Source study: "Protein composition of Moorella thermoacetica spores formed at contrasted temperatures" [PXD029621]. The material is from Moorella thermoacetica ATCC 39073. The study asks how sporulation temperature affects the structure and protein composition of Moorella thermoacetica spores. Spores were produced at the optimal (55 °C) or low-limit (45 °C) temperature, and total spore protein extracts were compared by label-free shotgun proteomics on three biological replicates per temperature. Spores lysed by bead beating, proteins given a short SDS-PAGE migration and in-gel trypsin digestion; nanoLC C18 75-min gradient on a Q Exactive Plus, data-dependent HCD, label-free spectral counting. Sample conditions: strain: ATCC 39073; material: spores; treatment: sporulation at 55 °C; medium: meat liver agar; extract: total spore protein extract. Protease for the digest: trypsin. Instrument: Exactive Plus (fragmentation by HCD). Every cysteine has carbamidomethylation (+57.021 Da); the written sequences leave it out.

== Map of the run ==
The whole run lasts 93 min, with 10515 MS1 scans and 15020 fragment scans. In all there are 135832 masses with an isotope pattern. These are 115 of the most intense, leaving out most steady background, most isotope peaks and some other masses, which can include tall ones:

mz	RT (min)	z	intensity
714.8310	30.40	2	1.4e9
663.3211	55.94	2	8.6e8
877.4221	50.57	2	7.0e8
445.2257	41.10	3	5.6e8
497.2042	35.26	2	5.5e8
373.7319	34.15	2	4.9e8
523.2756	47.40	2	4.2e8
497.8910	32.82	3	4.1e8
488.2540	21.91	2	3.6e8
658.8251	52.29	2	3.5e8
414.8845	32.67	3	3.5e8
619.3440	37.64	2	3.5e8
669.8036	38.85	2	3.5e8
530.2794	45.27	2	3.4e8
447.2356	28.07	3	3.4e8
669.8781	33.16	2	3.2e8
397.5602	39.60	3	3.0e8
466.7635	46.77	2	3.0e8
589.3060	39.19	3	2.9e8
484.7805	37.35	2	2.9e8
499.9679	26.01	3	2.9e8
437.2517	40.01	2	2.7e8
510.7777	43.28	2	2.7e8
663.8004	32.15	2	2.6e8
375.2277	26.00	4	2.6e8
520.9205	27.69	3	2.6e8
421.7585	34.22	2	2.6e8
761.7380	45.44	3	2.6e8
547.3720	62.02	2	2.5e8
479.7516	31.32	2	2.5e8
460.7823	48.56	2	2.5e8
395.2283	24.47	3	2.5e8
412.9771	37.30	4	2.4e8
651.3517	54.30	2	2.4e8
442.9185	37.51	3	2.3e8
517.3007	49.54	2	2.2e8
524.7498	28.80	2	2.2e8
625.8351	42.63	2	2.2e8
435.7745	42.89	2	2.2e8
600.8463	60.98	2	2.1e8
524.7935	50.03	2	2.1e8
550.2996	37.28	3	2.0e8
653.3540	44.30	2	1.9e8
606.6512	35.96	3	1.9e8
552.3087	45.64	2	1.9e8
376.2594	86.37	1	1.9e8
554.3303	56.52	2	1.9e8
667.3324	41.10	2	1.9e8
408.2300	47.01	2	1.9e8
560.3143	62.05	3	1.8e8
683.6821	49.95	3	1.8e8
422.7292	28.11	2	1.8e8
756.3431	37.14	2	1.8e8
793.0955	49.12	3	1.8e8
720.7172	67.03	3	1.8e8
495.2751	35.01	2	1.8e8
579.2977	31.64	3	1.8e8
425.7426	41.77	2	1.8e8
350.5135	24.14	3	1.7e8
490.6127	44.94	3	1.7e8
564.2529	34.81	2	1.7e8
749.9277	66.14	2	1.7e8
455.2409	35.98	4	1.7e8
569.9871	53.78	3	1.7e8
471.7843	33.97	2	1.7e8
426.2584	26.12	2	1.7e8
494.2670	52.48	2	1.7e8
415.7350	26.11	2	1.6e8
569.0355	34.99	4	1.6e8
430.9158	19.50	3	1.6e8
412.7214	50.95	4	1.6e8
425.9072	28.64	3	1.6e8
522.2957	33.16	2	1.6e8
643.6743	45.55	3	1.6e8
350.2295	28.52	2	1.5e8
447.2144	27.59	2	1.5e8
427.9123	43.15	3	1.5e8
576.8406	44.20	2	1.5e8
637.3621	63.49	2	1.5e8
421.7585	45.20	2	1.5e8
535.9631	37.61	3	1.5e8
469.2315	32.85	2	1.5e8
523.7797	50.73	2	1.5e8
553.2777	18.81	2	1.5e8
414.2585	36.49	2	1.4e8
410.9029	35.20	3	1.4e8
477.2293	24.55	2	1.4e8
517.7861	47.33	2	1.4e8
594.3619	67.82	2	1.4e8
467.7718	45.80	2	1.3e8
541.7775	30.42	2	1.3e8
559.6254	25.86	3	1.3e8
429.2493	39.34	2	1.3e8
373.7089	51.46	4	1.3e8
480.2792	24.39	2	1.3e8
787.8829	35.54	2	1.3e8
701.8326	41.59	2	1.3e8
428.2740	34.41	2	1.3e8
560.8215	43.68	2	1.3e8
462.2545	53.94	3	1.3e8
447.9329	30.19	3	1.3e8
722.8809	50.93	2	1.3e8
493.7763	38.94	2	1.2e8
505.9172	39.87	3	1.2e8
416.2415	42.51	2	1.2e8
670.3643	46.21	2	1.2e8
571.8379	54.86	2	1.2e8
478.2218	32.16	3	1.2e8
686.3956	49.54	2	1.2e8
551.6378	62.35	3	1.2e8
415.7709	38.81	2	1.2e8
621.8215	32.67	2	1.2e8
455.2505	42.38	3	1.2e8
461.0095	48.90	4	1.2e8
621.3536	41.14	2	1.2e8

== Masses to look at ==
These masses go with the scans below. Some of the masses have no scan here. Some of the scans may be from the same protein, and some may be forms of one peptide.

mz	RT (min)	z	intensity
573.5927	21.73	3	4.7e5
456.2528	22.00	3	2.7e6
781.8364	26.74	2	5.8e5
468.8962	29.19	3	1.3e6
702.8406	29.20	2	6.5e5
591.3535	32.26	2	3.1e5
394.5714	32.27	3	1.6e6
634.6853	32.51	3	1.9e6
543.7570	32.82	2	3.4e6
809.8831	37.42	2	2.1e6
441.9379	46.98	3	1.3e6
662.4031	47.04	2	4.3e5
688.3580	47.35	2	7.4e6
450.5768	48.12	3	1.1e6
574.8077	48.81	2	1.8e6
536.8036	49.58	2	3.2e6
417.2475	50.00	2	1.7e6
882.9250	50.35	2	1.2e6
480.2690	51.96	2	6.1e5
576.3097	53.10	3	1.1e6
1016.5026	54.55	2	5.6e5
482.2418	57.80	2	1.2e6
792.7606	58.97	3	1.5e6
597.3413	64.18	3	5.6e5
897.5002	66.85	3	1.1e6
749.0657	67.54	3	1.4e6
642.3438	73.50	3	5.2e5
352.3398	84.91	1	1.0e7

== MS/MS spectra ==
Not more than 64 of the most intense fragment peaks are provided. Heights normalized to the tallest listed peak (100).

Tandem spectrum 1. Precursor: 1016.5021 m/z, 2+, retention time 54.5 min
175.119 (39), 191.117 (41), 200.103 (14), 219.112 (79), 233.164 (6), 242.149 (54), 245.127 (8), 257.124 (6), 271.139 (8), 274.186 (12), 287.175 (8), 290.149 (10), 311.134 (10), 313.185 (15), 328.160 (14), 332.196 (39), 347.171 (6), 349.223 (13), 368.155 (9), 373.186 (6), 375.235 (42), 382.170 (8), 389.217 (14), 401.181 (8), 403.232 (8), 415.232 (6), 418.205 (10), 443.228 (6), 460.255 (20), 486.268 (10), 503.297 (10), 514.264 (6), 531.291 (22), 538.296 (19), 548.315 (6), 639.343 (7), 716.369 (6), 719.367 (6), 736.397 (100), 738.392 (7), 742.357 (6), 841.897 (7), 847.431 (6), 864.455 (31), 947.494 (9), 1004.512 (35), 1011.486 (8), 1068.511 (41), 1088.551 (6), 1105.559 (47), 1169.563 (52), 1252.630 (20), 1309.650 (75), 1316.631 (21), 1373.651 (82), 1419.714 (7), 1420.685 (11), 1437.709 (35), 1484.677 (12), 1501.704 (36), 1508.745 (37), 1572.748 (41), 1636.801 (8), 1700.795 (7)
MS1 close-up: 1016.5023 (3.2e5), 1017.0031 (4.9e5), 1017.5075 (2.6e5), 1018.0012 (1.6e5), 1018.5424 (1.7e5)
Identified fragments: 175.119 (y1+) | 274.186 (y2+) | 375.235 (y3+) | 538.296 (y4+) | 639.343 (y5+) | 736.397 (y6+) | 864.455 (y7+) | 1011.486 (y8+) | 1068.511 (y9+) | 1169.563 (y10+) | 1316.631 (y11+) | 1373.651 (y12+) | 1501.704 (y13+) | 1572.748 (y14+) | 1700.795 (y15+) | 219.112 (b2+) | 332.196 (b3+) | 460.255 (b4+) | 531.291 (b5+) | 716.369 (b7+) | 719.367 (y6-NH3+) | 847.431 (y7-NH3+) | 947.494 (y8-CH4SO+) | 1004.512 (y9-CH4SO+) | 1105.559 (y10-CH4SO+) | 1252.630 (y11-CH4SO+) | 1309.650 (y12-CH4SO+) | 1437.709 (y13-CH4SO+) | 1484.677 (y13-NH3+) | 742.357 (y13-H2O++) | 1508.745 (y14-CH4SO+) | 1636.801 (y15-CH4SO+) | 841.897 (y15-H2O++) | 443.228 (b4-NH3+) | 514.264 (b5-NH3+) | 191.117 (a2+) | 503.297 (a5+) | 200.103 (int(QA)) | 242.149 (int(LQ)) | 257.124 (int(AQG)) | 313.185 (int(LQA)) | 328.160 (int(QAQ)) | 389.217 (int(FLQ))
Rank 1: AFLQAQGFTGM[+15.9949]QPTYTVR, probability 99%

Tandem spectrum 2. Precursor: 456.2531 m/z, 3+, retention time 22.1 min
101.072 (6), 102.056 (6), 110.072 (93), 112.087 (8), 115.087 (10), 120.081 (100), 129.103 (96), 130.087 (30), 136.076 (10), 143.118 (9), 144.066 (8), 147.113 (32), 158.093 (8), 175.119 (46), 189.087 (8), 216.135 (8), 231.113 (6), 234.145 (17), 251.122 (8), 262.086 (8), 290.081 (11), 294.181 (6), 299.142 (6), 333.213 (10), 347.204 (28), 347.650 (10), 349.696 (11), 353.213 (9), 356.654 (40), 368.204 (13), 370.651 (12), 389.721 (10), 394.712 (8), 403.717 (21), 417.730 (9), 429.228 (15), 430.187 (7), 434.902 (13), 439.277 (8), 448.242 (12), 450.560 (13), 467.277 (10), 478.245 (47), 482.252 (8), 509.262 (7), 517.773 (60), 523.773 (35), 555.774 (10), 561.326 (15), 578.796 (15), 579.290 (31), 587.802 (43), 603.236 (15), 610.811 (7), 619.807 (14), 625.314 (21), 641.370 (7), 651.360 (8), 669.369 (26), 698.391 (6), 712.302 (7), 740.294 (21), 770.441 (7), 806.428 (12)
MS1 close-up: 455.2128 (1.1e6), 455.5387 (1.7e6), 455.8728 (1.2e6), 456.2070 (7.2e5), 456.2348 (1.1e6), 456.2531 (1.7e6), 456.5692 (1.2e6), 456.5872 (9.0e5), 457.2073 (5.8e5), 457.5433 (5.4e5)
Identified fragments: 147.113 (y1+) | 234.145 (y2+) | 333.213 (y3+) | 448.242 (y4+) | 561.326 (y5+) | 698.391 (y6+) | 349.696 (y6++) | 368.204 (b3+) | 467.277 (b4+) | 669.369 (b6+) | 806.428 (b7+) | 403.717 (b7++) | 517.773 (b9++) | 129.103 (y1-H2O+) | 130.087 (y1-NH3+) | 216.135 (y2-H2O+) | 651.360 (b6-H2O+) | 394.712 (b7-H2O++) | 509.262 (b9-NH3++) | 439.277 (a4+) | 641.370 (a6+) | 110.072 (imm H) | 112.087 (imm R-NH3)
Rank 1: RPNVTTHIDVSK, probability 99%
Likely co-fragmented peptide: DTDRDHFMTAR [z=3] - 175.119 (y1+) | 347.204 (y3+) | 478.245 (y4+) | 603.236 (b5+) | 625.314 (y5+) | 740.294 (b6+)

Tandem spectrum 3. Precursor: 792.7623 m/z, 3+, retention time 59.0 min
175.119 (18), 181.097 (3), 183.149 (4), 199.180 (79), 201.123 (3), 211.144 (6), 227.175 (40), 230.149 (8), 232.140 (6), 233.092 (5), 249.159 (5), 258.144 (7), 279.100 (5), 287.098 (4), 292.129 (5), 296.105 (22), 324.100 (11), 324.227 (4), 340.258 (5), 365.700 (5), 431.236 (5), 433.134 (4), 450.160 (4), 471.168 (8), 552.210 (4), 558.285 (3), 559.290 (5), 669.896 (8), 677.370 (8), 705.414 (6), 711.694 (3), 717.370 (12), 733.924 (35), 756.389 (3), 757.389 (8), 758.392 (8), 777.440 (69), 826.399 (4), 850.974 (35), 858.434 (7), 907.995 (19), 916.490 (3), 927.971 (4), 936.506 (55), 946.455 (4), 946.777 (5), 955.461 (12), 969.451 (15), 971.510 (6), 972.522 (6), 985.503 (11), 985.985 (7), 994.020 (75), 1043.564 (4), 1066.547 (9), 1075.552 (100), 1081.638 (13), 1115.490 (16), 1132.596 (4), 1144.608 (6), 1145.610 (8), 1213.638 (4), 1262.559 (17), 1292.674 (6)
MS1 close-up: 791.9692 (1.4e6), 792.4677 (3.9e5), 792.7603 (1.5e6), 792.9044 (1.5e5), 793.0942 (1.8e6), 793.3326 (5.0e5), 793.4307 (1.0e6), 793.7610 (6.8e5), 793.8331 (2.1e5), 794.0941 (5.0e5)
Identified fragments: 175.119 (y1+) | 1081.638 (y11+) | 669.896 (y13++) | 705.414 (y14++) | 733.924 (y15++) | 777.440 (y16++) | 850.974 (y17++) | 907.995 (y18++) | 936.506 (y19++) | 994.020 (y20++) | 1075.552 (y21++) | 717.370 (y21+++) | 227.175 (b2+) | 985.503 (y20-NH3++) | 1066.547 (y21-H2O++) | 199.180 (a2+) | 201.123 (int(VT)) | 258.144 (int(GVT)) | 287.098 (int(DGN)) | 292.129 (int(FSG)) | 450.160 (int(YDGN))
Rank 1: LIYDGNFSGATRPGPGVTTALLR, probability 99%

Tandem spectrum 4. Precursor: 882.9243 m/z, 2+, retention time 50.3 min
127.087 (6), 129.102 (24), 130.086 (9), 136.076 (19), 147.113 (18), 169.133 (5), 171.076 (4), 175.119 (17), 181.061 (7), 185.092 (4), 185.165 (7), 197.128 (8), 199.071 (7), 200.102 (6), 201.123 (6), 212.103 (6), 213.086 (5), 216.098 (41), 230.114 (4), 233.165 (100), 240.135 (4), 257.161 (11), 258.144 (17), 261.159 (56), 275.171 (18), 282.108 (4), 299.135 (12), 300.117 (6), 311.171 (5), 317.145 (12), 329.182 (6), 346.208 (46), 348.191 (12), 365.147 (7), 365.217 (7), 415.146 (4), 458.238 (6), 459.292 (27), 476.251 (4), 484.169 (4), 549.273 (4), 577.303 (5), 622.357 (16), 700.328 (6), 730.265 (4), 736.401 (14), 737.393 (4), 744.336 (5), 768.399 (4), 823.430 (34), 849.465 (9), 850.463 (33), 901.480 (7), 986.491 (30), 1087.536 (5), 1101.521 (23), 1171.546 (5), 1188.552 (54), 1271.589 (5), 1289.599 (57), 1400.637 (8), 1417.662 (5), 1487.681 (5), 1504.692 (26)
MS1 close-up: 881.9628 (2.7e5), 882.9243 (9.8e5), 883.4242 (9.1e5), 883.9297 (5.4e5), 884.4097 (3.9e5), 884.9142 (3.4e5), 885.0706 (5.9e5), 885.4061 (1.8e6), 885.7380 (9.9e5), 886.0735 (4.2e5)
Identified fragments: 147.113 (y1+) | 275.171 (y2+) | 346.208 (y3+) | 459.292 (y4+) | 622.357 (y5+) | 736.401 (y6+) | 823.430 (y7+) | 986.491 (y8+) | 1101.521 (y9+) | 1188.552 (y10+) | 1289.599 (y11+) | 1417.662 (y12+) | 1504.692 (y13+) | 261.159 (b2+) | 348.191 (b3+) | 476.251 (b4+) | 577.303 (b5+) | 129.102 (y1-H2O+) | 130.086 (y1-NH3+) | 257.161 (y2-H2O+) | 258.144 (y2-NH3+) | 329.182 (y3-NH3+) | 1271.589 (y11-H2O+) | 1400.637 (y12-NH3+) | 700.328 (y12-H2O++) | 744.336 (y13-NH3++) | 458.238 (b4-H2O+) | 233.165 (a2+) | 200.102 (int(AQ)) | 201.123 (int(LS)) | 212.103 (int(QT-H2O)) | 216.098 (int(SQ)) | 230.114 (int(QT)) | 299.135 (int(SQT-H2O)) | 317.145 (int(SQT)) | 365.147 (int(YSN)) | 136.076 (imm Y)
Rank 1: FLSQTSDYSNYLAQK, probability 99%

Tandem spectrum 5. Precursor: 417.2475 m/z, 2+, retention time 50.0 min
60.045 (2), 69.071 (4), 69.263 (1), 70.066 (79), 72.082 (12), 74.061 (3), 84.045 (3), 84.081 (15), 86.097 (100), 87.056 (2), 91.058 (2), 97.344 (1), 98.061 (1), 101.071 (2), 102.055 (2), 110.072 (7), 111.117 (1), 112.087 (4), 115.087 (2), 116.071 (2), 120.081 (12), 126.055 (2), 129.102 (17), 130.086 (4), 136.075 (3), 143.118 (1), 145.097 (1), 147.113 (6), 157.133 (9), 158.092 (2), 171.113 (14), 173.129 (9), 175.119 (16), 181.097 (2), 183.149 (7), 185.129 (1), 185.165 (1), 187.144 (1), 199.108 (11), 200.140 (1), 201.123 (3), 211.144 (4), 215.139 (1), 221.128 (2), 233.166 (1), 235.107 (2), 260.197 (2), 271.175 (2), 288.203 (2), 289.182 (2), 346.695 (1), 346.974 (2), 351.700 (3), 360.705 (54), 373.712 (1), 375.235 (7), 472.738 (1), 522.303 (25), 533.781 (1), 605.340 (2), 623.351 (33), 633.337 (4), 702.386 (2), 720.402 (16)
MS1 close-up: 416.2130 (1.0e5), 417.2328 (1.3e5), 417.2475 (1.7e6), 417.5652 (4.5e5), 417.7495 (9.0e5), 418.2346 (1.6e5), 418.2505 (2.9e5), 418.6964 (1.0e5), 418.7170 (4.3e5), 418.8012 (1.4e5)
Identified fragments: 175.119 (y1+) | 288.203 (y2+) | 375.235 (y3+) | 522.303 (y4+) | 623.351 (y5+) | 720.402 (y6+) | 360.705 (y6++) | 211.144 (b2+) | 158.092 (y1-NH3+) | 271.175 (y2-NH3+) | 605.340 (y5-H2O+) | 702.386 (y6-H2O+) | 351.700 (y6-H2O++) | 183.149 (a2+) | 171.113 (int(PT-CO)) | 173.129 (int(SL-CO)) | 181.097 (int(PT-H2O)) | 199.108 (int(PT)) | 201.123 (int(SL)) | 235.107 (int(FS)) | 60.045 (imm S) | 70.066 (imm P) | 74.061 (imm T) | 86.097 (imm L/I) | 112.087 (imm R-NH3) | 120.081 (imm F)
Rank 1: IPTFSLR, probability 99%

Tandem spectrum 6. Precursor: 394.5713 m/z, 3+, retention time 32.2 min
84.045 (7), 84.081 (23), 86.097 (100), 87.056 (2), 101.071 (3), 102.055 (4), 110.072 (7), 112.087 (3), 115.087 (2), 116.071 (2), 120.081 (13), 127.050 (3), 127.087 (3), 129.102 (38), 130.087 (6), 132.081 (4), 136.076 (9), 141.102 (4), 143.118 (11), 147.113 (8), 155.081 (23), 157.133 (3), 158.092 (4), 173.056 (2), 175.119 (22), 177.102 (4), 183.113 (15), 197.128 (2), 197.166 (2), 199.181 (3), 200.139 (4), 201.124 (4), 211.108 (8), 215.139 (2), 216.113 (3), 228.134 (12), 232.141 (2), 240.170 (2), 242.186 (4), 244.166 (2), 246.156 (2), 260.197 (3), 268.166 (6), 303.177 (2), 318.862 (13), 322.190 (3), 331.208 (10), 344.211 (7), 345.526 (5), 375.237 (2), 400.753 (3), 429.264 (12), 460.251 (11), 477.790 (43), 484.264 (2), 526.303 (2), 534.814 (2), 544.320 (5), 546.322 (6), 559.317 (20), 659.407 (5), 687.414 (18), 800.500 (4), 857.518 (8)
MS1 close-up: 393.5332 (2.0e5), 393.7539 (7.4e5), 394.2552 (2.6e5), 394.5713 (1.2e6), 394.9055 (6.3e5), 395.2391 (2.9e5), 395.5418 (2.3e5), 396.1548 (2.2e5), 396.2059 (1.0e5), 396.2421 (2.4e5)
Identified fragments: 175.119 (y1+) | 331.208 (y3+) | 460.251 (y4+) | 559.317 (y5+) | 687.414 (y6+) | 344.211 (y6++) | 800.500 (y7+) | 400.753 (y7++) | 857.518 (y8+) | 429.264 (y8++) | 477.790 (y9++) | 318.862 (y9+++) | 534.814 (y10++) | 228.134 (b2+) | 158.092 (y1-NH3+) | 526.303 (y10-NH3++) | 211.108 (b2-NH3+) | 200.139 (a2+) | 127.087 (int(PG-CO)) | 155.081 (int(PG)) | 242.186 (int(IK)) | 268.166 (int(PGI)) | 84.045 (imm E-H2O) | 84.081 (imm K-NH3) | 86.097 (imm L/I) | 87.056 (imm N) | 102.055 (imm E) | 112.087 (imm R-NH3)
Rank 1: INPGIKVEGVR, probability 99%

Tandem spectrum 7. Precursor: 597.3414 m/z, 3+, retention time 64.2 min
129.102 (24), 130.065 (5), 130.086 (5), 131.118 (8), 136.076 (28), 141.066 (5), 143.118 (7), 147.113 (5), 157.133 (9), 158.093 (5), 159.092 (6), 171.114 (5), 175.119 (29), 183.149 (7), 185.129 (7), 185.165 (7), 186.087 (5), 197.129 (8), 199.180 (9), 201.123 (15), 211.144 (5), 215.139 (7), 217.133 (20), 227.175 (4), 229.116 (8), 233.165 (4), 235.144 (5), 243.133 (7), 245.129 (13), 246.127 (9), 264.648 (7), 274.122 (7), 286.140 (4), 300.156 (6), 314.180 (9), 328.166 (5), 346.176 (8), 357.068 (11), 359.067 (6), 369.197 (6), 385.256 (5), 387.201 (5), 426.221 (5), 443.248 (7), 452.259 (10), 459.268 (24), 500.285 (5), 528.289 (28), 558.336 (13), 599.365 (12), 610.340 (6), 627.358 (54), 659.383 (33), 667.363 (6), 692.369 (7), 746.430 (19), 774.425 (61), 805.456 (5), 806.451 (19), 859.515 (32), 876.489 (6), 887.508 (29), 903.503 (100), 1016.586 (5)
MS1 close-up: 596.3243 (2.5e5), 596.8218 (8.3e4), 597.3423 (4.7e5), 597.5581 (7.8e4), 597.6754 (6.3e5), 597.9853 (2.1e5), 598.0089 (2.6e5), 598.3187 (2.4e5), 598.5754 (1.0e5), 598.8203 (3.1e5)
Identified fragments: 175.119 (y1+) | 459.268 (y5+) | 558.336 (y6+) | 659.383 (y7+) | 806.451 (y8+) | 903.503 (y9+) | 452.259 (y9++) | 1016.586 (y10+) | 528.289 (b5+) | 264.648 (b5++) | 627.358 (b6+) | 314.180 (b6++) | 774.425 (b7+) | 887.508 (b8+) | 158.093 (y1-NH3+) | 443.248 (y9-H2O++) | 500.285 (y10-NH3++) | 599.365 (a6+) | 746.430 (a7+) | 859.515 (a8+) | 143.118 (int(GL-CO)) | 171.114 (int(GL)) | 183.149 (int(IP-CO)) | 201.123 (int(TV)) | 211.144 (int(IP)) | 217.133 (int(PF-CO)) | 245.129 (int(PF)) | 328.166 (int(PFT-H2O)) | 346.176 (int(PFT))
Rank 1: RTAAQVFIPFTVGGGLR, probability 99%

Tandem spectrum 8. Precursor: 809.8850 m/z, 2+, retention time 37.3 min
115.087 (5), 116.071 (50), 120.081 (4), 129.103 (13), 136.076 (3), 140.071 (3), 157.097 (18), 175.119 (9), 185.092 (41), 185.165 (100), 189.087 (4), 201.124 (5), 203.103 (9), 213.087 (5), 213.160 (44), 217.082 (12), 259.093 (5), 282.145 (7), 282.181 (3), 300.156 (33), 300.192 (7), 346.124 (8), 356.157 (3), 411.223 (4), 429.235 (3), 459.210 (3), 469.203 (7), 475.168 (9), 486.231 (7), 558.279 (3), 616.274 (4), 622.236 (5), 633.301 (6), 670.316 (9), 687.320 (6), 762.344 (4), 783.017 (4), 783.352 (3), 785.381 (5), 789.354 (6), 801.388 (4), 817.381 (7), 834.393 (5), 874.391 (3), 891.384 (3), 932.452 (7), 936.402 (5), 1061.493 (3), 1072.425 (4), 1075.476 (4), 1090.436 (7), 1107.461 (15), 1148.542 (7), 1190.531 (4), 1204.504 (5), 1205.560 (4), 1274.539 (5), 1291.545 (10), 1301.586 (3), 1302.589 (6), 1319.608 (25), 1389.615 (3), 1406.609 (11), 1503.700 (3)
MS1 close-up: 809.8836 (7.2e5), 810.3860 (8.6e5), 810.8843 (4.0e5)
Identified fragments: 116.071 (y1+) | 203.103 (y2+) | 300.156 (y3+) | 785.381 (y8+) | 932.452 (y9+) | 1061.493 (y10+) | 1190.531 (y11+) | 1406.609 (y13+) | 213.160 (b2+) | 300.192 (b3+) | 429.235 (b4+) | 558.279 (b5+) | 687.320 (b6+) | 834.393 (b7+) | 1148.542 (b10+) | 1205.560 (b11+) | 1319.608 (b12+) | 1503.700 (b14+) | 185.092 (y2-H2O+) | 282.145 (y3-H2O+) | 282.181 (b3-H2O+) | 411.223 (b4-H2O+) | 1302.589 (b12-NH3+) | 185.165 (a2+) | 189.087 (int(SE-CO)) | 201.124 (int(IS)) | 217.082 (int(SE)) | 259.093 (int(EE)) | 346.124 (int(SEE)) | 356.157 (int(GNPS)) | 459.210 (int(ISEE)) | 475.168 (int(SEEE)) | 120.081 (imm F)
Rank 1: VISEEEFKGEGNPSP, probability 99%

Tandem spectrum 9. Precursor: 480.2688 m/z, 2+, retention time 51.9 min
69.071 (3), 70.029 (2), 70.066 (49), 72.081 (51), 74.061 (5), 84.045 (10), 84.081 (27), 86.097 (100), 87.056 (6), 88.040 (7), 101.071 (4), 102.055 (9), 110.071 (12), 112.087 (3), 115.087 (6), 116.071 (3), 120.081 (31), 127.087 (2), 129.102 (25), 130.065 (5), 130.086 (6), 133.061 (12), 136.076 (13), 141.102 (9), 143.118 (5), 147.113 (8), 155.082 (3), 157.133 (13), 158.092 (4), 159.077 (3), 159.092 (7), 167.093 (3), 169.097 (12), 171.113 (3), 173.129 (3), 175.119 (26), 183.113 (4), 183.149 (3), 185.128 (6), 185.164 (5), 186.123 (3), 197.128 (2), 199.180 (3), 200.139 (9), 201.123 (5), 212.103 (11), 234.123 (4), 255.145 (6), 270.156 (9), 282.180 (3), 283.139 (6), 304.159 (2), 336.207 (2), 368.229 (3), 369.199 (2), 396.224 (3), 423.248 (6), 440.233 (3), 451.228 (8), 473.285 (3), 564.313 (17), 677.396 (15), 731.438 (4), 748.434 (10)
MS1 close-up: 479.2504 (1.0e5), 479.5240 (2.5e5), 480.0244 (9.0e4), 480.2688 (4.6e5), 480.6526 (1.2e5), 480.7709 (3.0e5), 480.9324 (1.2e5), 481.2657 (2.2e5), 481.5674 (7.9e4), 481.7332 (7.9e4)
Identified fragments: 175.119 (y1+) | 304.159 (y2+) | 451.228 (y3+) | 564.313 (y4+) | 677.396 (y5+) | 748.434 (y6+) | 423.248 (y7++) | 212.103 (b3+) | 283.139 (b4+) | 396.224 (b5+) | 158.092 (y1-NH3+) | 87.056 (a2+) | 255.145 (a4+) | 368.229 (a5+) | 127.087 (int(GP-CO)) | 141.102 (int(PA-CO)) | 155.082 (int(GP)) | 157.133 (int(AL-CO)) | 169.097 (int(PA)) | 185.128 (int(AL)) | 282.180 (int(PAL)) | 70.066 (imm P) | 84.045 (imm E-H2O) | 86.097 (imm L/I) | 102.055 (imm E) | 112.087 (imm R-NH3) | 120.081 (imm F)
Rank 1: GGPALLFER, probability 99%

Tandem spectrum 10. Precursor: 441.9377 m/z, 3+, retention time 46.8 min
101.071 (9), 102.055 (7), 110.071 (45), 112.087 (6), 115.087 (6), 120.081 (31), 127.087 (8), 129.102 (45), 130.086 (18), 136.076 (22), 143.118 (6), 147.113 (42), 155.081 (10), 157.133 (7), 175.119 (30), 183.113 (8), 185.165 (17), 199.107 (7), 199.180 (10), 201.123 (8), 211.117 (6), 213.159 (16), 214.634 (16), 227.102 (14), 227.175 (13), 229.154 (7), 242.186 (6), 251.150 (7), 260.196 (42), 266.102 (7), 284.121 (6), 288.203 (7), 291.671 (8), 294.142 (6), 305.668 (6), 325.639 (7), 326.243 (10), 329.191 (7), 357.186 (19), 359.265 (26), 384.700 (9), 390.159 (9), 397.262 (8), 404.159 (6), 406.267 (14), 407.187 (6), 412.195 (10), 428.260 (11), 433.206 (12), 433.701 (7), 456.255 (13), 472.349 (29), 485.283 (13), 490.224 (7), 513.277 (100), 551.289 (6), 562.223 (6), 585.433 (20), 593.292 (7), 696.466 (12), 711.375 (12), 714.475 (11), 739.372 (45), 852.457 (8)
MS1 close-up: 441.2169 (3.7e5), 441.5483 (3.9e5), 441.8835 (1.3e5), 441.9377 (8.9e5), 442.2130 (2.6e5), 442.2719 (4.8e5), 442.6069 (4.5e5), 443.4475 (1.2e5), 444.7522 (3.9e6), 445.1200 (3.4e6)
Identified fragments: 147.113 (y1+) | 260.196 (y2+) | 359.265 (y3+) | 472.349 (y4+) | 585.433 (y5+) | 714.475 (y6+) | 406.267 (y7++) | 357.186 (b3+) | 456.255 (b4+) | 513.277 (b5+) | 305.668 (b6++) | 739.372 (b7+) | 852.457 (b8+) | 129.102 (y1-H2O+) | 130.086 (y1-NH3+) | 242.186 (y2-H2O+) | 696.466 (y6-H2O+) | 397.262 (y7-H2O++) | 211.117 (b2-NH3+) | 329.191 (a3+) | 428.260 (a4+) | 485.283 (a5+) | 711.375 (a7+) | 127.087 (int(GP-CO)) | 155.081 (int(GP)) | 185.165 (int(IV-CO)) | 199.107 (int(PE-CO)) | 199.180 (int(II-CO)) | 213.159 (int(IV)) | 227.102 (int(PE)) | 227.175 (int(II)) | 326.243 (int(IIV)) | 102.055 (imm E) | 112.087 (imm R-NH3)
Rank 1: AREVGPEIIVLK, probability 99%

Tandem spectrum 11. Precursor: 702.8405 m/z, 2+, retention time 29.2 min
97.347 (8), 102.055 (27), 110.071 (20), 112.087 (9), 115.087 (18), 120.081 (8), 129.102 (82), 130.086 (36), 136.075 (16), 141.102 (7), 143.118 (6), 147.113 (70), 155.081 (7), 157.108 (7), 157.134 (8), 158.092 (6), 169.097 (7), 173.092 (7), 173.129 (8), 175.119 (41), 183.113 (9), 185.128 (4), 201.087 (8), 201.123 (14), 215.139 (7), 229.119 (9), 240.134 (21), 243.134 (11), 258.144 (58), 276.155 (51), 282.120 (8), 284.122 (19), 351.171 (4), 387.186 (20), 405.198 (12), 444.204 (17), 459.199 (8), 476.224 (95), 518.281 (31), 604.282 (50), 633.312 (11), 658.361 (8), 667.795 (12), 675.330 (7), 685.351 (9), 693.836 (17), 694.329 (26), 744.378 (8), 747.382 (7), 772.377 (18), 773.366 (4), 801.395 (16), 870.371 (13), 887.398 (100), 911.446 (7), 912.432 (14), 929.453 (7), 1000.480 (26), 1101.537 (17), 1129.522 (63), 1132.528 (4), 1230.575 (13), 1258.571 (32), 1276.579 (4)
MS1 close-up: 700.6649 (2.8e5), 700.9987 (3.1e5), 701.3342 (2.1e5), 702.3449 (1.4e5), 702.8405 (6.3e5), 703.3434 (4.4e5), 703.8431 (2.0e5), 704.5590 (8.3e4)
Identified fragments: 147.113 (y1+) | 276.155 (y2+) | 405.198 (y3+) | 518.281 (y4+) | 633.312 (y5+) | 801.395 (y7+) | 929.453 (y8+) | 476.224 (b4+) | 604.282 (b5+) | 351.171 (b6++) | 772.377 (b7+) | 887.398 (b8+) | 444.204 (b8++) | 1000.480 (b9+) | 1129.522 (b10+) | 1258.571 (b11+) | 129.102 (y1-H2O+) | 130.086 (y1-NH3+) | 258.144 (y2-H2O+) | 387.186 (y3-H2O+) | 911.446 (y8-H2O+) | 912.432 (y8-NH3+) | 459.199 (b4-NH3+) | 870.371 (b8-NH3+) | 744.378 (a7+) | 1230.575 (a11+) | 693.836 (p-H2O++) | 694.329 (p-NH3++) | 141.102 (int(PA-CO)) | 169.097 (int(PA)) | 201.123 (int(DL-CO)) | 215.139 (int(LE-CO)) | 229.119 (int(DL)) | 243.134 (int(LE)) | 284.122 (int(PAD)) | 102.055 (imm E) | 112.087 (imm R-NH3) | 120.081 (imm F)
Rank 1: RFGDQPADLEEK, probability 99%

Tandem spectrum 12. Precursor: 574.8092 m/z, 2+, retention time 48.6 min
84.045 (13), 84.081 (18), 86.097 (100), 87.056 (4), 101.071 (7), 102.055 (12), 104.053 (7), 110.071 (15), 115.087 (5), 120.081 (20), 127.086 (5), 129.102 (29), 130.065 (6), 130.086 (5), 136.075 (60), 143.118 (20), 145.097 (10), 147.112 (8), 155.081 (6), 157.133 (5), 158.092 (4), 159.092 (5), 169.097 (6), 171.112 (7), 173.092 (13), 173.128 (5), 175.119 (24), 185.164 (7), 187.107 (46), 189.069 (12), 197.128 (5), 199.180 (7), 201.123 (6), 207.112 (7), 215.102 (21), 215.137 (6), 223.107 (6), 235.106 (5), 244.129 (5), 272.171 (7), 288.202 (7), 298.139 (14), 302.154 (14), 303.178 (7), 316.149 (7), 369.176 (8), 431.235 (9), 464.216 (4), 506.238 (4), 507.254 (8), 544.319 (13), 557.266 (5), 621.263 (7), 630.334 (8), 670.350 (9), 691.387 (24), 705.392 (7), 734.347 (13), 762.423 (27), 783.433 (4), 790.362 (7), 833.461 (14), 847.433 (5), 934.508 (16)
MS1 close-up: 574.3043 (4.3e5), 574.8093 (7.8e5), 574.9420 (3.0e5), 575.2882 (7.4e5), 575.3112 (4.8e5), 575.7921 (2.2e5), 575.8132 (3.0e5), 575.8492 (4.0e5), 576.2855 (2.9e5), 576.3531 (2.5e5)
Identified fragments: 175.119 (y1+) | 303.178 (y3+) | 431.235 (y4+) | 544.319 (y5+) | 691.387 (y6+) | 762.423 (y7+) | 833.461 (y8+) | 934.508 (y9+) | 215.102 (b2+) | 316.149 (b3+) | 158.092 (y1-NH3+) | 298.139 (b3-H2O+) | 369.176 (b4-H2O+) | 187.107 (a2+) | 145.097 (int(TA-CO)) | 155.081 (int(TA-H2O)) | 173.092 (int(TA)) | 173.128 (int(VT-CO)) | 201.123 (int(VT)) | 244.129 (int(TAA)) | 84.045 (imm Q-NH3) | 86.097 (imm L/I) | 101.071 (imm Q) | 120.081 (imm F)
Rank 1: DVTAAFIQGAR, probability 99%

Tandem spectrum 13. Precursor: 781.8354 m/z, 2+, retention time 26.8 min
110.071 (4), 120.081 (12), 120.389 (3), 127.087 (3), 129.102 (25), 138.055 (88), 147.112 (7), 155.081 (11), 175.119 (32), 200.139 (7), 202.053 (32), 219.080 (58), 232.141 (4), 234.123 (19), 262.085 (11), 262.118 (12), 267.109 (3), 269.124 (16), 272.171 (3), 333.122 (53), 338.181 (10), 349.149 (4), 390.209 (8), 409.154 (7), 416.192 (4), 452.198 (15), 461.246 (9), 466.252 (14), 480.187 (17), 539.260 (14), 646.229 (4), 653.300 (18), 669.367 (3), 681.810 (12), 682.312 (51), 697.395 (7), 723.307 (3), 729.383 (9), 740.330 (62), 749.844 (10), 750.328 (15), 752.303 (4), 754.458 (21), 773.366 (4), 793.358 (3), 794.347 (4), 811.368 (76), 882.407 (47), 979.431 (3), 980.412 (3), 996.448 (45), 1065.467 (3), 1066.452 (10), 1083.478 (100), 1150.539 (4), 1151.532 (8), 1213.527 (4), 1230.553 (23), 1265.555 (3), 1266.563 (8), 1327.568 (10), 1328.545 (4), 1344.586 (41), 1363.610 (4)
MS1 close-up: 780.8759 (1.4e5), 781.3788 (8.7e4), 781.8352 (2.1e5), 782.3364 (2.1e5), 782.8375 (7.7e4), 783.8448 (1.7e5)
Identified fragments: 175.119 (y1+) | 338.181 (y2+) | 539.260 (y4+) | 653.300 (y5+) | 740.330 (y6+) | 811.368 (y7+) | 882.407 (y8+) | 996.448 (y9+) | 1083.478 (y10+) | 1230.553 (y11+) | 1344.586 (y12+) | 219.080 (b2+) | 333.122 (b3+) | 480.187 (b4+) | 752.303 (b7+) | 723.307 (y6-NH3+) | 793.358 (y7-H2O+) | 794.347 (y7-NH3+) | 979.431 (y9-NH3+) | 1065.467 (y10-H2O+) | 1066.452 (y10-NH3+) | 1213.527 (y11-NH3+) | 1327.568 (y12-NH3+) | 155.081 (b2-CH4SO+) | 269.124 (b3-CH4SO+) | 416.192 (b4-CH4SO+) | 452.198 (a4+) | 234.123 (int(NF-CO)) | 262.085 (int(M[+15.9949]N)) | 262.118 (int(NF)) | 349.149 (int(NFS)) | 409.154 (int(M[+15.9949]NF)) | 120.081 (imm F)
Rank 1: AM[+15.9949]NFSNAASNSNYR, probability 99%

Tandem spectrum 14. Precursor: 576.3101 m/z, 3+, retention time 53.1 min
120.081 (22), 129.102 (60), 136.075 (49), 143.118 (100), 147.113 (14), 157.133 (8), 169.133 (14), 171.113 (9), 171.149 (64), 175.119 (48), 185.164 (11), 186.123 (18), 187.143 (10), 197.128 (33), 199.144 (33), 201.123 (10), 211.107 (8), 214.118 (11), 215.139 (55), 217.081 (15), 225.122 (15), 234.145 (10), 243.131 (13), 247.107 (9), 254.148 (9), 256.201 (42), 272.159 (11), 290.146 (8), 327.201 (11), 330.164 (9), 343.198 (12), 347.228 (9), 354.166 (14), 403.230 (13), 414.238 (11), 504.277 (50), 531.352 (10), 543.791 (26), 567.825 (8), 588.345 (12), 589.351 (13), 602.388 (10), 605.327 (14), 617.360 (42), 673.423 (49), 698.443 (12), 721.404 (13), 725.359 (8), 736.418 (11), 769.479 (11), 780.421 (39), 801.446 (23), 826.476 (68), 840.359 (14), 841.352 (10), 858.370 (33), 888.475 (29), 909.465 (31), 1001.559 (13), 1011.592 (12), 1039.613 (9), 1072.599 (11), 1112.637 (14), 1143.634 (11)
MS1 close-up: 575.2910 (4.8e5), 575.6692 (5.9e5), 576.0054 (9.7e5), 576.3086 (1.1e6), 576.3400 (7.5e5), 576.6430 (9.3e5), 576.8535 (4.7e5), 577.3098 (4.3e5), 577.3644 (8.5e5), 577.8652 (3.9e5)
Identified fragments: 147.113 (y1+) | 234.145 (y2+) | 347.228 (y3+) | 531.352 (y5+) | 602.388 (y6+) | 673.423 (y7+) | 858.370 (b7+) | 129.102 (y1-H2O+) | 840.359 (b7-H2O+) | 841.352 (b7-NH3+) | 136.075 (imm Y)
Rank 1: EYIHSNNPVAAALLSK, probability 90%

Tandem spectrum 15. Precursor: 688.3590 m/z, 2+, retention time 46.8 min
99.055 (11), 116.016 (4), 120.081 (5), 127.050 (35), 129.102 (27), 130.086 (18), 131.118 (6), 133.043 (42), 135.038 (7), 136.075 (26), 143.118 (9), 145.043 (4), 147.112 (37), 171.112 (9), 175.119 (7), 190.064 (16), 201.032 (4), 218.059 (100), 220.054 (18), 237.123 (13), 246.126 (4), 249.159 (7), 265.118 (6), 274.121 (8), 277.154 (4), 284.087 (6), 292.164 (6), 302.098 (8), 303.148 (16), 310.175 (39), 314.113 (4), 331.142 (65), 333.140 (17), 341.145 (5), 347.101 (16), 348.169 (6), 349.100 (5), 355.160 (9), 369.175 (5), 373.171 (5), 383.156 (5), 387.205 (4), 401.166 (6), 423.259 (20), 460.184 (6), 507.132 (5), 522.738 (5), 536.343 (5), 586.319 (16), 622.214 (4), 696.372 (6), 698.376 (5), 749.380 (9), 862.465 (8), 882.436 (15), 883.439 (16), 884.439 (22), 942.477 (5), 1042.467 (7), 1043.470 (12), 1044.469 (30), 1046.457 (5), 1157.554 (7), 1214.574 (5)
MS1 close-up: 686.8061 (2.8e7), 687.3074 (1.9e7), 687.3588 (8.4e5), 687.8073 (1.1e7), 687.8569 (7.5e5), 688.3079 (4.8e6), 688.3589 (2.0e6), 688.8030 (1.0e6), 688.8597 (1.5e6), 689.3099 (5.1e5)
Identified fragments: 147.112 (y1+) | 586.319 (y5+) | 749.380 (y6+) | 862.465 (y7+) | 302.098 (b3+) | 401.166 (b4+) | 129.102 (y1-H2O+) | 130.086 (y1-NH3+) | 284.087 (b3-H2O+) | 383.156 (b4-H2O+) | 373.171 (a4+) | 136.075 (imm Y)
Rank 1: EGDVILYPDQVK, probability 99%
Likely co-fragmented peptide: CGLCGECILYK [z=2] - 218.059 (b2+) | 310.175 (y2+) | 331.142 (b3+) | 423.259 (y3+) | 536.343 (y4+) | 696.372 (y5+) | 882.436 (y7+) | 1042.467 (y8+)

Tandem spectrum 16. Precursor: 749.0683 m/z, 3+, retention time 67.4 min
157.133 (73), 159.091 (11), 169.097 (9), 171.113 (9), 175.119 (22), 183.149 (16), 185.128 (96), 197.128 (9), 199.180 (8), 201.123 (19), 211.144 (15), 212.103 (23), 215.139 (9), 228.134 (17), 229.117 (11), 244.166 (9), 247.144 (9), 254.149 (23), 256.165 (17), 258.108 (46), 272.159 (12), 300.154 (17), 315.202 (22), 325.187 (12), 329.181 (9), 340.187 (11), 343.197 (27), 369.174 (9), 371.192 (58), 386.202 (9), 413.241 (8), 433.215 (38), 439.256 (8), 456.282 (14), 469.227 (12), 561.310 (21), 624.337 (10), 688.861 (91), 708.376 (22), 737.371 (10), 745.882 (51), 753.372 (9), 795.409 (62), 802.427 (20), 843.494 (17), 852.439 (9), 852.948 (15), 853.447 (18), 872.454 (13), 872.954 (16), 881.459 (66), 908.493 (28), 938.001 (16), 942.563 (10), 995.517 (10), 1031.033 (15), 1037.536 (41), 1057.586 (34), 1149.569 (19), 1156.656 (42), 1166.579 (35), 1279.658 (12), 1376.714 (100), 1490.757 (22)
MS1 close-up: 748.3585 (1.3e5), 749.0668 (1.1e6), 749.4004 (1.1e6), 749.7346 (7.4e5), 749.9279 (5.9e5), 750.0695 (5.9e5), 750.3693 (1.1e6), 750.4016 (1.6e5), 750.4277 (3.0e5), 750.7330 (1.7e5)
Identified fragments: 175.119 (y1+) | 433.215 (y4+) | 561.310 (y5+) | 708.376 (y6+) | 795.409 (y7+) | 908.493 (y8+) | 1037.536 (y9+) | 1166.579 (y10+) | 1279.658 (y11+) | 1376.714 (y12+) | 688.861 (y12++) | 1490.757 (y13+) | 745.882 (y13++) | 802.427 (y14++) | 852.948 (y15++) | 881.459 (y16++) | 938.001 (y17++) | 995.517 (y18++) | 1031.033 (y19++) | 185.128 (b2+) | 256.165 (b3+) | 371.192 (b4+) | 737.371 (y13-NH3++) | 872.454 (y16-H2O++) | 624.337 (b7-H2O+) | 852.439 (b9-NH3+) | 157.133 (a2+) | 343.197 (a4+) | 171.113 (int(LG)) | 183.149 (int(PL-CO)) | 197.128 (int(TL-H2O)) | 201.123 (int(IS)) | 211.144 (int(PL)) | 212.103 (int(NP)) | 215.139 (int(TL)) | 228.134 (int(LN)) | 229.117 (int(DL)) | 254.149 (int(LGT-H2O)) | 258.108 (int(AAD)) | 272.159 (int(LGT)) | 300.154 (int(ADL)) | 325.187 (int(LNP)) | 329.181 (int(TLN)) | 340.187 (int(PLE)) | 386.202 (int(GTLN)) | 469.227 (int(PLEE)) | 853.447 (y15++ M+1) | 872.954 (y16-H2O++ M+1)
Rank 1: IAADLGTLNPLEEISFKGNSR, probability 99%

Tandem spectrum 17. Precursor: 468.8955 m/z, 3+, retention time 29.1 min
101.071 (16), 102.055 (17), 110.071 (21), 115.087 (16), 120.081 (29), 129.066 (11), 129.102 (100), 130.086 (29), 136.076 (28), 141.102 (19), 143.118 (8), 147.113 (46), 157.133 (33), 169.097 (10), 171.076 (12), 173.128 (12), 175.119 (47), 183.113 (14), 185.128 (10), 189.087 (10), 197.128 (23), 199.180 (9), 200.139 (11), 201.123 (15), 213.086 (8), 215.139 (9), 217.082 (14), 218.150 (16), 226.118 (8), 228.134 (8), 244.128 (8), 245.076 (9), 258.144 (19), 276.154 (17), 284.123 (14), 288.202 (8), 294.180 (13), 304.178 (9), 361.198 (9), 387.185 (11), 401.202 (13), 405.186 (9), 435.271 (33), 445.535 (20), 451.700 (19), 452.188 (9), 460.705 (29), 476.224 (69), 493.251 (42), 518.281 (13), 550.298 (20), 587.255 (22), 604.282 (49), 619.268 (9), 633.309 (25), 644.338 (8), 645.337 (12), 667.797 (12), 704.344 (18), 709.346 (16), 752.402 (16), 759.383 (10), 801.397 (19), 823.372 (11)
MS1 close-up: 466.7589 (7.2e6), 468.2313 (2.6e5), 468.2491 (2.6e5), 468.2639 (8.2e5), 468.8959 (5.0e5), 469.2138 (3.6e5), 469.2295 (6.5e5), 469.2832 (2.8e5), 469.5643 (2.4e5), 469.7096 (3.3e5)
Same neutral mass as scan 11, at another charge and at about the same time. Recurring here: scan 11's b4+, b5+, y1+, y2+, y4+, y5+ and y7+.
Identified fragments: 147.113 (y1+) | 276.154 (y2+) | 518.281 (y4+) | 633.309 (y5+) | 704.344 (y6+) | 801.397 (y7+) | 401.202 (y7++) | 304.178 (b2+) | 361.198 (b3+) | 476.224 (b4+) | 604.282 (b5+) | 129.102 (y1-H2O+) | 130.086 (y1-NH3+) | 258.144 (y2-H2O+) | 387.185 (y3-H2O+) | 587.255 (b5-NH3+) | 284.123 (int(PAD)) | 101.071 (imm Q) | 102.055 (imm E) | 120.081 (imm F)
Rank 1: RFGDQPADLEEK, probability 99%

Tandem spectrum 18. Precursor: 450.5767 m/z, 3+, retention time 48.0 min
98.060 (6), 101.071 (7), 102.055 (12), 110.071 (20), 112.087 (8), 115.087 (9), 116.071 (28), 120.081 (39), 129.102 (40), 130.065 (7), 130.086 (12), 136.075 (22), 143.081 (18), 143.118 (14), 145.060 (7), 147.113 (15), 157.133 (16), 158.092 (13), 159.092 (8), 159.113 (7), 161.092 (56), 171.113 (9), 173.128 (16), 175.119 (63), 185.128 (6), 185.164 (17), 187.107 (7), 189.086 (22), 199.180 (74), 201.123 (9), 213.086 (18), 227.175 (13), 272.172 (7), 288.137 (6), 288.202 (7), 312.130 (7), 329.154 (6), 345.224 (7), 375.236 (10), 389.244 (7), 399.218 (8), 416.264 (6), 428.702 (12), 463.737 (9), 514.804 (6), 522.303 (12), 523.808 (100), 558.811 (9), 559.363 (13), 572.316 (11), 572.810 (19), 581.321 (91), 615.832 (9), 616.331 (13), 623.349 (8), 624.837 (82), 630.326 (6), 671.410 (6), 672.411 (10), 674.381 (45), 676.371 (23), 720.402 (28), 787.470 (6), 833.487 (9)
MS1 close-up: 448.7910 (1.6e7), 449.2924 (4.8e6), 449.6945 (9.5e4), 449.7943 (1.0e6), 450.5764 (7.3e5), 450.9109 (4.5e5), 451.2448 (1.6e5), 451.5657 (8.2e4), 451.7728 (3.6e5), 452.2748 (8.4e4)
Compared with scan 5, this peptide measures about 516.23 Da heavier. Shared peaks include that scan's y1+, y2+, y3+, y4+, y5+ and y6+.
Identified fragments: 175.119 (y1+) | 288.202 (y2+) | 375.236 (y3+) | 522.303 (y4+) | 623.349 (y5+) | 720.402 (y6+) | 833.487 (y7+) | 523.808 (y9++) | 581.321 (y10++) | 624.837 (y11++) | 189.086 (b2+) | 630.326 (b6+) | 158.092 (y1-NH3+) | 514.804 (y9-H2O++) | 572.316 (y10-H2O++) | 572.810 (y10-NH3++) | 615.832 (y11-H2O++) | 161.092 (a2+) | 173.128 (int(SL-CO)) | 201.123 (int(SL)) | 329.154 (int(N[+0.9840]GR)) | 112.087 (imm R-NH3) | 120.081 (imm F) | 616.331 (y11-H2O++ M+1)
Rank 1: TSN[+0.9840]GRIPTFSLR, probability 99%

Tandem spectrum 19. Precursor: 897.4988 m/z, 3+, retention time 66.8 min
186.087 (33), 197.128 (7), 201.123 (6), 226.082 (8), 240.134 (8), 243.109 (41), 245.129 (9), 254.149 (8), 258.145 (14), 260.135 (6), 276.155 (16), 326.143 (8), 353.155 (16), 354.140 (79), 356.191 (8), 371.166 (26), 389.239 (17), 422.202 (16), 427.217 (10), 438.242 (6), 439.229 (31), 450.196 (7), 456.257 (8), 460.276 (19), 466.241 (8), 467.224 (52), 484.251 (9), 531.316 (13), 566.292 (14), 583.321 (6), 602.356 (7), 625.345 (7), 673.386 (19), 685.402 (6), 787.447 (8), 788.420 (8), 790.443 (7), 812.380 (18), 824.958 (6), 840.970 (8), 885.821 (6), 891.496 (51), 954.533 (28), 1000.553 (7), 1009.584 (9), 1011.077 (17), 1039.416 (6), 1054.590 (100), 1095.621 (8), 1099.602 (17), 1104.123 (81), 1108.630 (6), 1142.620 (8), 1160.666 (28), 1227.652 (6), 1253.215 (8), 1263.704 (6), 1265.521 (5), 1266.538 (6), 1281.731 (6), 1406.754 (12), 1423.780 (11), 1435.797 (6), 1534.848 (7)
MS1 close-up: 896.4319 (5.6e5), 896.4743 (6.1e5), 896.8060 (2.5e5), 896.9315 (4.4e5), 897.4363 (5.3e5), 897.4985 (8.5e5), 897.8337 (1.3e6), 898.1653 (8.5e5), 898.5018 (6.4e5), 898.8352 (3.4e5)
Identified fragments: 276.155 (y2+) | 389.239 (y3+) | 460.276 (y4+) | 531.316 (y5+) | 602.356 (y6+) | 673.386 (y7+) | 788.420 (y8+) | 1099.602 (y11+) | 1227.652 (y13+) | 1423.780 (y15+) | 790.443 (y16++) | 840.970 (y17++) | 954.533 (y19++) | 1011.077 (y20++) | 1054.590 (y21++) | 1104.123 (y22++) | 1160.666 (y23++) | 1253.215 (y25++) | 1281.731 (y26++) | 186.087 (b2+) | 243.109 (b3+) | 371.166 (b4+) | 484.251 (b5+) | 583.321 (b6+) | 258.145 (y2-H2O+) | 1406.754 (y15-NH3+) | 1095.621 (y22-NH3++) | 226.082 (b3-NH3+) | 353.155 (b4-H2O+) | 354.140 (b4-NH3+) | 466.241 (b5-H2O+) | 467.224 (b5-NH3+) | 566.292 (b6-NH3+) | 787.447 (b16-H2O++) | 1000.553 (b20-H2O++) | 1142.620 (b24-H2O++) | 456.257 (a5+) | 891.496 (p-H2O+++) | 197.128 (int(PV)) | 201.123 (int(SL)) | 254.149 (int(PVG)) | 356.191 (int(GGQI)) | 427.217 (int(PTLD))
Rank 1: QGGQIVSLLNTRPVGAPTLDAAAALEK, probability 99%

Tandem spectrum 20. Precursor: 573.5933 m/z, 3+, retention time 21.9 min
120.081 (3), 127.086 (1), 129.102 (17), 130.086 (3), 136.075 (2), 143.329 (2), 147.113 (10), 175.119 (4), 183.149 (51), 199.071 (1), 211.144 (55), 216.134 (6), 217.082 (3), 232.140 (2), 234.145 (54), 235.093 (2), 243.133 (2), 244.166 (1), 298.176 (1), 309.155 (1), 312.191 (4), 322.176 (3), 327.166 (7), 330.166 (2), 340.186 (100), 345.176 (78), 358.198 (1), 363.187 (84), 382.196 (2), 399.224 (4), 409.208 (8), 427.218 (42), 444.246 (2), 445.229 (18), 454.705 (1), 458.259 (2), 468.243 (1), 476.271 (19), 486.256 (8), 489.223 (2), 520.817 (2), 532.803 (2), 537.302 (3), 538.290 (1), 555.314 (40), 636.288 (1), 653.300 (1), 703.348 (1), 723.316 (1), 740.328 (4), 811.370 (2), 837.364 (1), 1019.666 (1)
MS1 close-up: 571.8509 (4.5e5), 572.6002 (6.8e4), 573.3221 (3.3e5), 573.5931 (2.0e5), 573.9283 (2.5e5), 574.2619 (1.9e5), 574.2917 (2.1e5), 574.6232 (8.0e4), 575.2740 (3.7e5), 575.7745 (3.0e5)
Relative to scan 13, this peptide measures about 156.10 Da heavier. Shared peaks include that scan's y1+, y5+, y6+ and y7+. Shifted by that mass: that scan's b3+ to 489.223 (b4+ here), b4+ to 636.288 (b5+ here).
Identified fragments: 175.119 (y1+) | 653.300 (y5+) | 740.328 (y6+) | 811.370 (y7+) | 489.223 (b4+) | 636.288 (b5+) | 723.316 (b6+) | 837.364 (b7+) | 454.705 (b8++) | 120.081 (imm F) | 136.075 (imm Y)
Rank 1: RAM[+15.9949]NFSNAASNSNYR, probability 90%

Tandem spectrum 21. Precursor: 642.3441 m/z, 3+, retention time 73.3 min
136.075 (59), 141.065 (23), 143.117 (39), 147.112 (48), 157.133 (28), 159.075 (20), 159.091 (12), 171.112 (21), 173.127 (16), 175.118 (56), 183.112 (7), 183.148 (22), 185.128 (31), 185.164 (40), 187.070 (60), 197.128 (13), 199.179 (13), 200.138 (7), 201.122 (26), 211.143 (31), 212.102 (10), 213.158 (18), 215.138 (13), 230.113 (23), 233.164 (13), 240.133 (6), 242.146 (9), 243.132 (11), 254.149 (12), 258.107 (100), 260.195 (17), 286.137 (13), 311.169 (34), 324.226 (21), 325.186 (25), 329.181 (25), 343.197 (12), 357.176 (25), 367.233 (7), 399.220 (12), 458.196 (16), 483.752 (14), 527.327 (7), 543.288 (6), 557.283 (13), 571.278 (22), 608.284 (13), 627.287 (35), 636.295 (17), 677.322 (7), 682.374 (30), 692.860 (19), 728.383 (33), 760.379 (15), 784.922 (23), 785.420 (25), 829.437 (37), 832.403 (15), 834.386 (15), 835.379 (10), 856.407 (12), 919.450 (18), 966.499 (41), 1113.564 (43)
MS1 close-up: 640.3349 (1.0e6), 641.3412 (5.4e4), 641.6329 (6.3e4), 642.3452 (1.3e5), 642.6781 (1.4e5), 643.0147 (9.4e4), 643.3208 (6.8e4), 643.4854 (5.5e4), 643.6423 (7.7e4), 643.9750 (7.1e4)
Identified fragments: 147.112 (y1+) | 260.195 (y2+) | 682.374 (y6+) | 829.437 (y7+) | 966.499 (y8+) | 483.752 (y8++) | 1113.564 (y9+) | 557.283 (y9++) | 692.860 (y12++) | 728.383 (y13++) | 784.922 (y14++) | 187.070 (b2+) | 258.107 (b3+) | 357.176 (b4+) | 159.075 (a2+) | 230.113 (a3+) | 329.181 (a4+) | 143.117 (int(AV-CO)) | 157.133 (int(LA-CO)) | 171.112 (int(AV)) | 173.127 (int(SI-CO)) | 183.112 (int(SI-H2O)) | 185.128 (int(LA)) | 185.164 (int(VL-CO)) | 197.128 (int(TI-H2O)) | 201.122 (int(SI)) | 213.158 (int(VL)) | 215.138 (int(TI)) | 286.137 (int(DAV)) | 343.197 (int(LAAS)) | 399.220 (int(DAVL)) | 136.075 (imm Y) | 785.420 (y14++ M+1)
Rank 1: ADAVLAASIFHFGTYTIK, probability 99%

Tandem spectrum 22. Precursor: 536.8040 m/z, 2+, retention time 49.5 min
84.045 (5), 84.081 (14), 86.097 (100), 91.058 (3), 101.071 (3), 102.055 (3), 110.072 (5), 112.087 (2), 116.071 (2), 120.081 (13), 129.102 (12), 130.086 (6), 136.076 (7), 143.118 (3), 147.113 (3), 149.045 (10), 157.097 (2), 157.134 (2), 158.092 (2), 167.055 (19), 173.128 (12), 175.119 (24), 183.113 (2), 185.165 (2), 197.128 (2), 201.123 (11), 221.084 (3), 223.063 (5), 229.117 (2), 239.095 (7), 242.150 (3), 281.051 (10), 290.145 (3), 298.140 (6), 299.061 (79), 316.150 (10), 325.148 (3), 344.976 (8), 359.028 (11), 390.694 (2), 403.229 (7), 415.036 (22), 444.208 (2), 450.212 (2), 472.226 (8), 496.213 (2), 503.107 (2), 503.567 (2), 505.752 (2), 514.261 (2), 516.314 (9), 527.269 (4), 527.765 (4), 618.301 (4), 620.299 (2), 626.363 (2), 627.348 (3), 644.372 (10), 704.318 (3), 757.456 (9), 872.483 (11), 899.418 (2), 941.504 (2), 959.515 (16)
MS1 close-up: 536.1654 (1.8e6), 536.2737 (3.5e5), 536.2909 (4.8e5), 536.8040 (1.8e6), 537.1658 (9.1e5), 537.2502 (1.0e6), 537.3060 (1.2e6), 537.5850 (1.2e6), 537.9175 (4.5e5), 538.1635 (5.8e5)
Identified fragments: 175.119 (y1+) | 290.145 (y2+) | 403.229 (y3+) | 516.314 (y4+) | 644.372 (y5+) | 757.456 (y6+) | 872.483 (y7+) | 959.515 (y8+) | 201.123 (b2+) | 316.150 (b3+) | 158.092 (y1-NH3+) | 626.363 (y5-H2O+) | 627.348 (y5-NH3+) | 941.504 (y8-H2O+) | 183.113 (b2-H2O+) | 298.140 (b3-H2O+) | 173.128 (a2+) | 229.117 (int(DL)) | 242.150 (int(LQ)) | 444.208 (int(SDLQ)) | 84.045 (imm Q-NH3) | 86.097 (imm L/I) | 101.071 (imm Q) | 112.087 (imm R-NH3)
Rank 1: ISDLQILDR, probability 99%

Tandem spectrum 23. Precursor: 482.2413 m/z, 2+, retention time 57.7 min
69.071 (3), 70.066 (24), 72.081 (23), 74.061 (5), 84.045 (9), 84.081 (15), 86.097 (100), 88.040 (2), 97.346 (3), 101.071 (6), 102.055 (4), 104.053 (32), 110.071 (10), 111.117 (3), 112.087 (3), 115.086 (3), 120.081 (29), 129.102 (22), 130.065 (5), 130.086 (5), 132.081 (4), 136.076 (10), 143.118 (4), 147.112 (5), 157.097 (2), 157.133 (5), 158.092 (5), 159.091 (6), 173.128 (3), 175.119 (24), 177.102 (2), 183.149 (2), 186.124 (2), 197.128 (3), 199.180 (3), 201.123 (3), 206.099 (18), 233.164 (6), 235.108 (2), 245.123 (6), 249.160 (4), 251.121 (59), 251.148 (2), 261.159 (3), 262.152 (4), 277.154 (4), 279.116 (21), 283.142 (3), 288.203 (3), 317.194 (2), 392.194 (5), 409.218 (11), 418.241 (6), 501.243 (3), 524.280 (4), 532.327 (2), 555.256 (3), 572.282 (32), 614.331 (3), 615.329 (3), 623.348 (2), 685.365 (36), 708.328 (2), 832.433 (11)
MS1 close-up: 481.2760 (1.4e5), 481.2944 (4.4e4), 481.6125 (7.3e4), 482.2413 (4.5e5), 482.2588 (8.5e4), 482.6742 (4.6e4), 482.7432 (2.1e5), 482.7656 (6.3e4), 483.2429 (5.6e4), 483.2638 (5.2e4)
Identified fragments: 175.119 (y1+) | 262.152 (y2+) | 409.218 (y3+) | 572.282 (y4+) | 685.365 (y5+) | 832.433 (y6+) | 279.116 (b2+) | 158.092 (y1-NH3+) | 245.123 (y2-NH3+) | 251.121 (a2+) | 233.164 (int(FI-CO)) | 235.108 (int(FS)) | 249.160 (int(IY-CO)) | 261.159 (int(FI)) | 277.154 (int(IY)) | 86.097 (imm L/I) | 104.053 (imm M) | 112.087 (imm R-NH3) | 120.081 (imm F) | 136.076 (imm Y)
Rank 1: MFIYFSR, probability 99%
Likely co-fragmented peptide: SYLHIPSIITAAR [z=3] - 317.194 (y3+) | 418.241 (y4+) | 501.243 (b4+) | 614.331 (b5+)

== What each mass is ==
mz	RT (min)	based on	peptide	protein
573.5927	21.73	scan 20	RAM[+15.9949]NFSNAASNSNYR	Propeptide, PepSY amd peptidase M4 (Q2RM03)
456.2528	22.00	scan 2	RPNVTTHIDVSK	Propeptide, PepSY amd peptidase M4 (Q2RM03)
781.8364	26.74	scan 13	AM[+15.9949]NFSNAASNSNYR	Propeptide, PepSY amd peptidase M4 (Q2RM03)
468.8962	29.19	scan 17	RFGDQPADLEEK	Transposase (putative) YhgA-like domain-containing protein (Q2RM23)
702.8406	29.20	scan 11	RFGDQPADLEEK	Transposase (putative) YhgA-like domain-containing protein (Q2RM23)
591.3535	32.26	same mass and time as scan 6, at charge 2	INPGIKVEGVR	Propeptide, PepSY amd peptidase M4 (Q2RM03)
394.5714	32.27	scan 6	INPGIKVEGVR	Propeptide, PepSY amd peptidase M4 (Q2RM03)
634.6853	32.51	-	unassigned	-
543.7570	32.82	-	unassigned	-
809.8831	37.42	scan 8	VISEEEFKGEGNPSP	Uncharacterized protein (Q2RKU3)
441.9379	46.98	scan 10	AREVGPEIIVLK	Uncharacterized protein (Q2RKU3)
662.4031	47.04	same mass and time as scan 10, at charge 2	AREVGPEIIVLK	Uncharacterized protein (Q2RKU3)
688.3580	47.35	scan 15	EGDVILYPDQVK	Propeptide, PepSY amd peptidase M4 (Q2RM03)
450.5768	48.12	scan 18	TSN[+0.9840]GRIPTFSLR	Propeptide, PepSY amd peptidase M4 (Q2RM03)
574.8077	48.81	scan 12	DVTAAFIQGAR	Uncharacterized protein (Q2RKU3)
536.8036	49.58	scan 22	ISDLQILDR	Transposase (putative) YhgA-like domain-containing protein (Q2RM23)
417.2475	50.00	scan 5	IPTFSLR	Propeptide, PepSY amd peptidase M4 (Q2RM03)
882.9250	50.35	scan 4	FLSQTSDYSNYLAQK	Propeptide, PepSY amd peptidase M4 (Q2RM03)
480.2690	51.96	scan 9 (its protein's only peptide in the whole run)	GGPALLFER	3-octaprenyl-4hydroxybenzoate decarboxylase (Q2RMA5) (rests on one peptide)
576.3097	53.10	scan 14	EYIHSNNPVAAALLSK	Transposase (putative) YhgA-like domain-containing protein (Q2RM23)
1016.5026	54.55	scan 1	AFLQAQGFTGM[+15.9949]QPTYTVR	Propeptide, PepSY amd peptidase M4 (Q2RM03)
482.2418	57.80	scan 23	MFIYFSR	Transposase (putative) YhgA-like domain-containing protein (Q2RM23)
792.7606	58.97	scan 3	LIYDGNFSGATRPGPGVTTALLR	Uncharacterized protein (Q2RKU3)
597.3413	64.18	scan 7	RTAAQVFIPFTVGGGLR	hisF
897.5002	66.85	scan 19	QGGQIVSLLNTRPVGAPTLDAAAALEK	Propeptide, PepSY amd peptidase M4 (Q2RM03)
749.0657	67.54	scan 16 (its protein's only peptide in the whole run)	IAADLGTLNPLEEISFKGNSR	Uncharacterized protein (Q2RJ01) (rests on one peptide)
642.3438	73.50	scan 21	ADAVLAASIFHFGTYTIK	hisF
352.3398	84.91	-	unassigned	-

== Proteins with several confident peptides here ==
- Scans 1, 2, 4, 5, 6, 13, 15, 18, 19 and 20: 10 peptides of Propeptide, PepSY amd peptidase M4 (Moth_0201, Q2RM03). These scans cover residues 103-117, 236-250, 256-267, 273-311, 314-331, 344-355 and 396-406 of its 459 residues.
- Scans 3, 8, 10 and 12: 4 peptides of Uncharacterized protein (Moth_0616, Q2RKU3). These scans cover residues 78-88, 94-105, 115-137 and 143-157 of its 157 residues.
- Scans 7 and 21: 2 peptides of Imidazole glycerol phosphate synthase subunit HisF (hisF, Q2RGW2). These scans cover residues 68-84 and 220-237 of its 252 residues.
- Scans 11, 14, 17, 22 and 23: 4 peptides of Transposase (putative) YhgA-like domain-containing protein (Moth_0181, Q2RM23). These scans cover residues 89-95, 148-163, 275-286 and 290-298 of its 325 residues.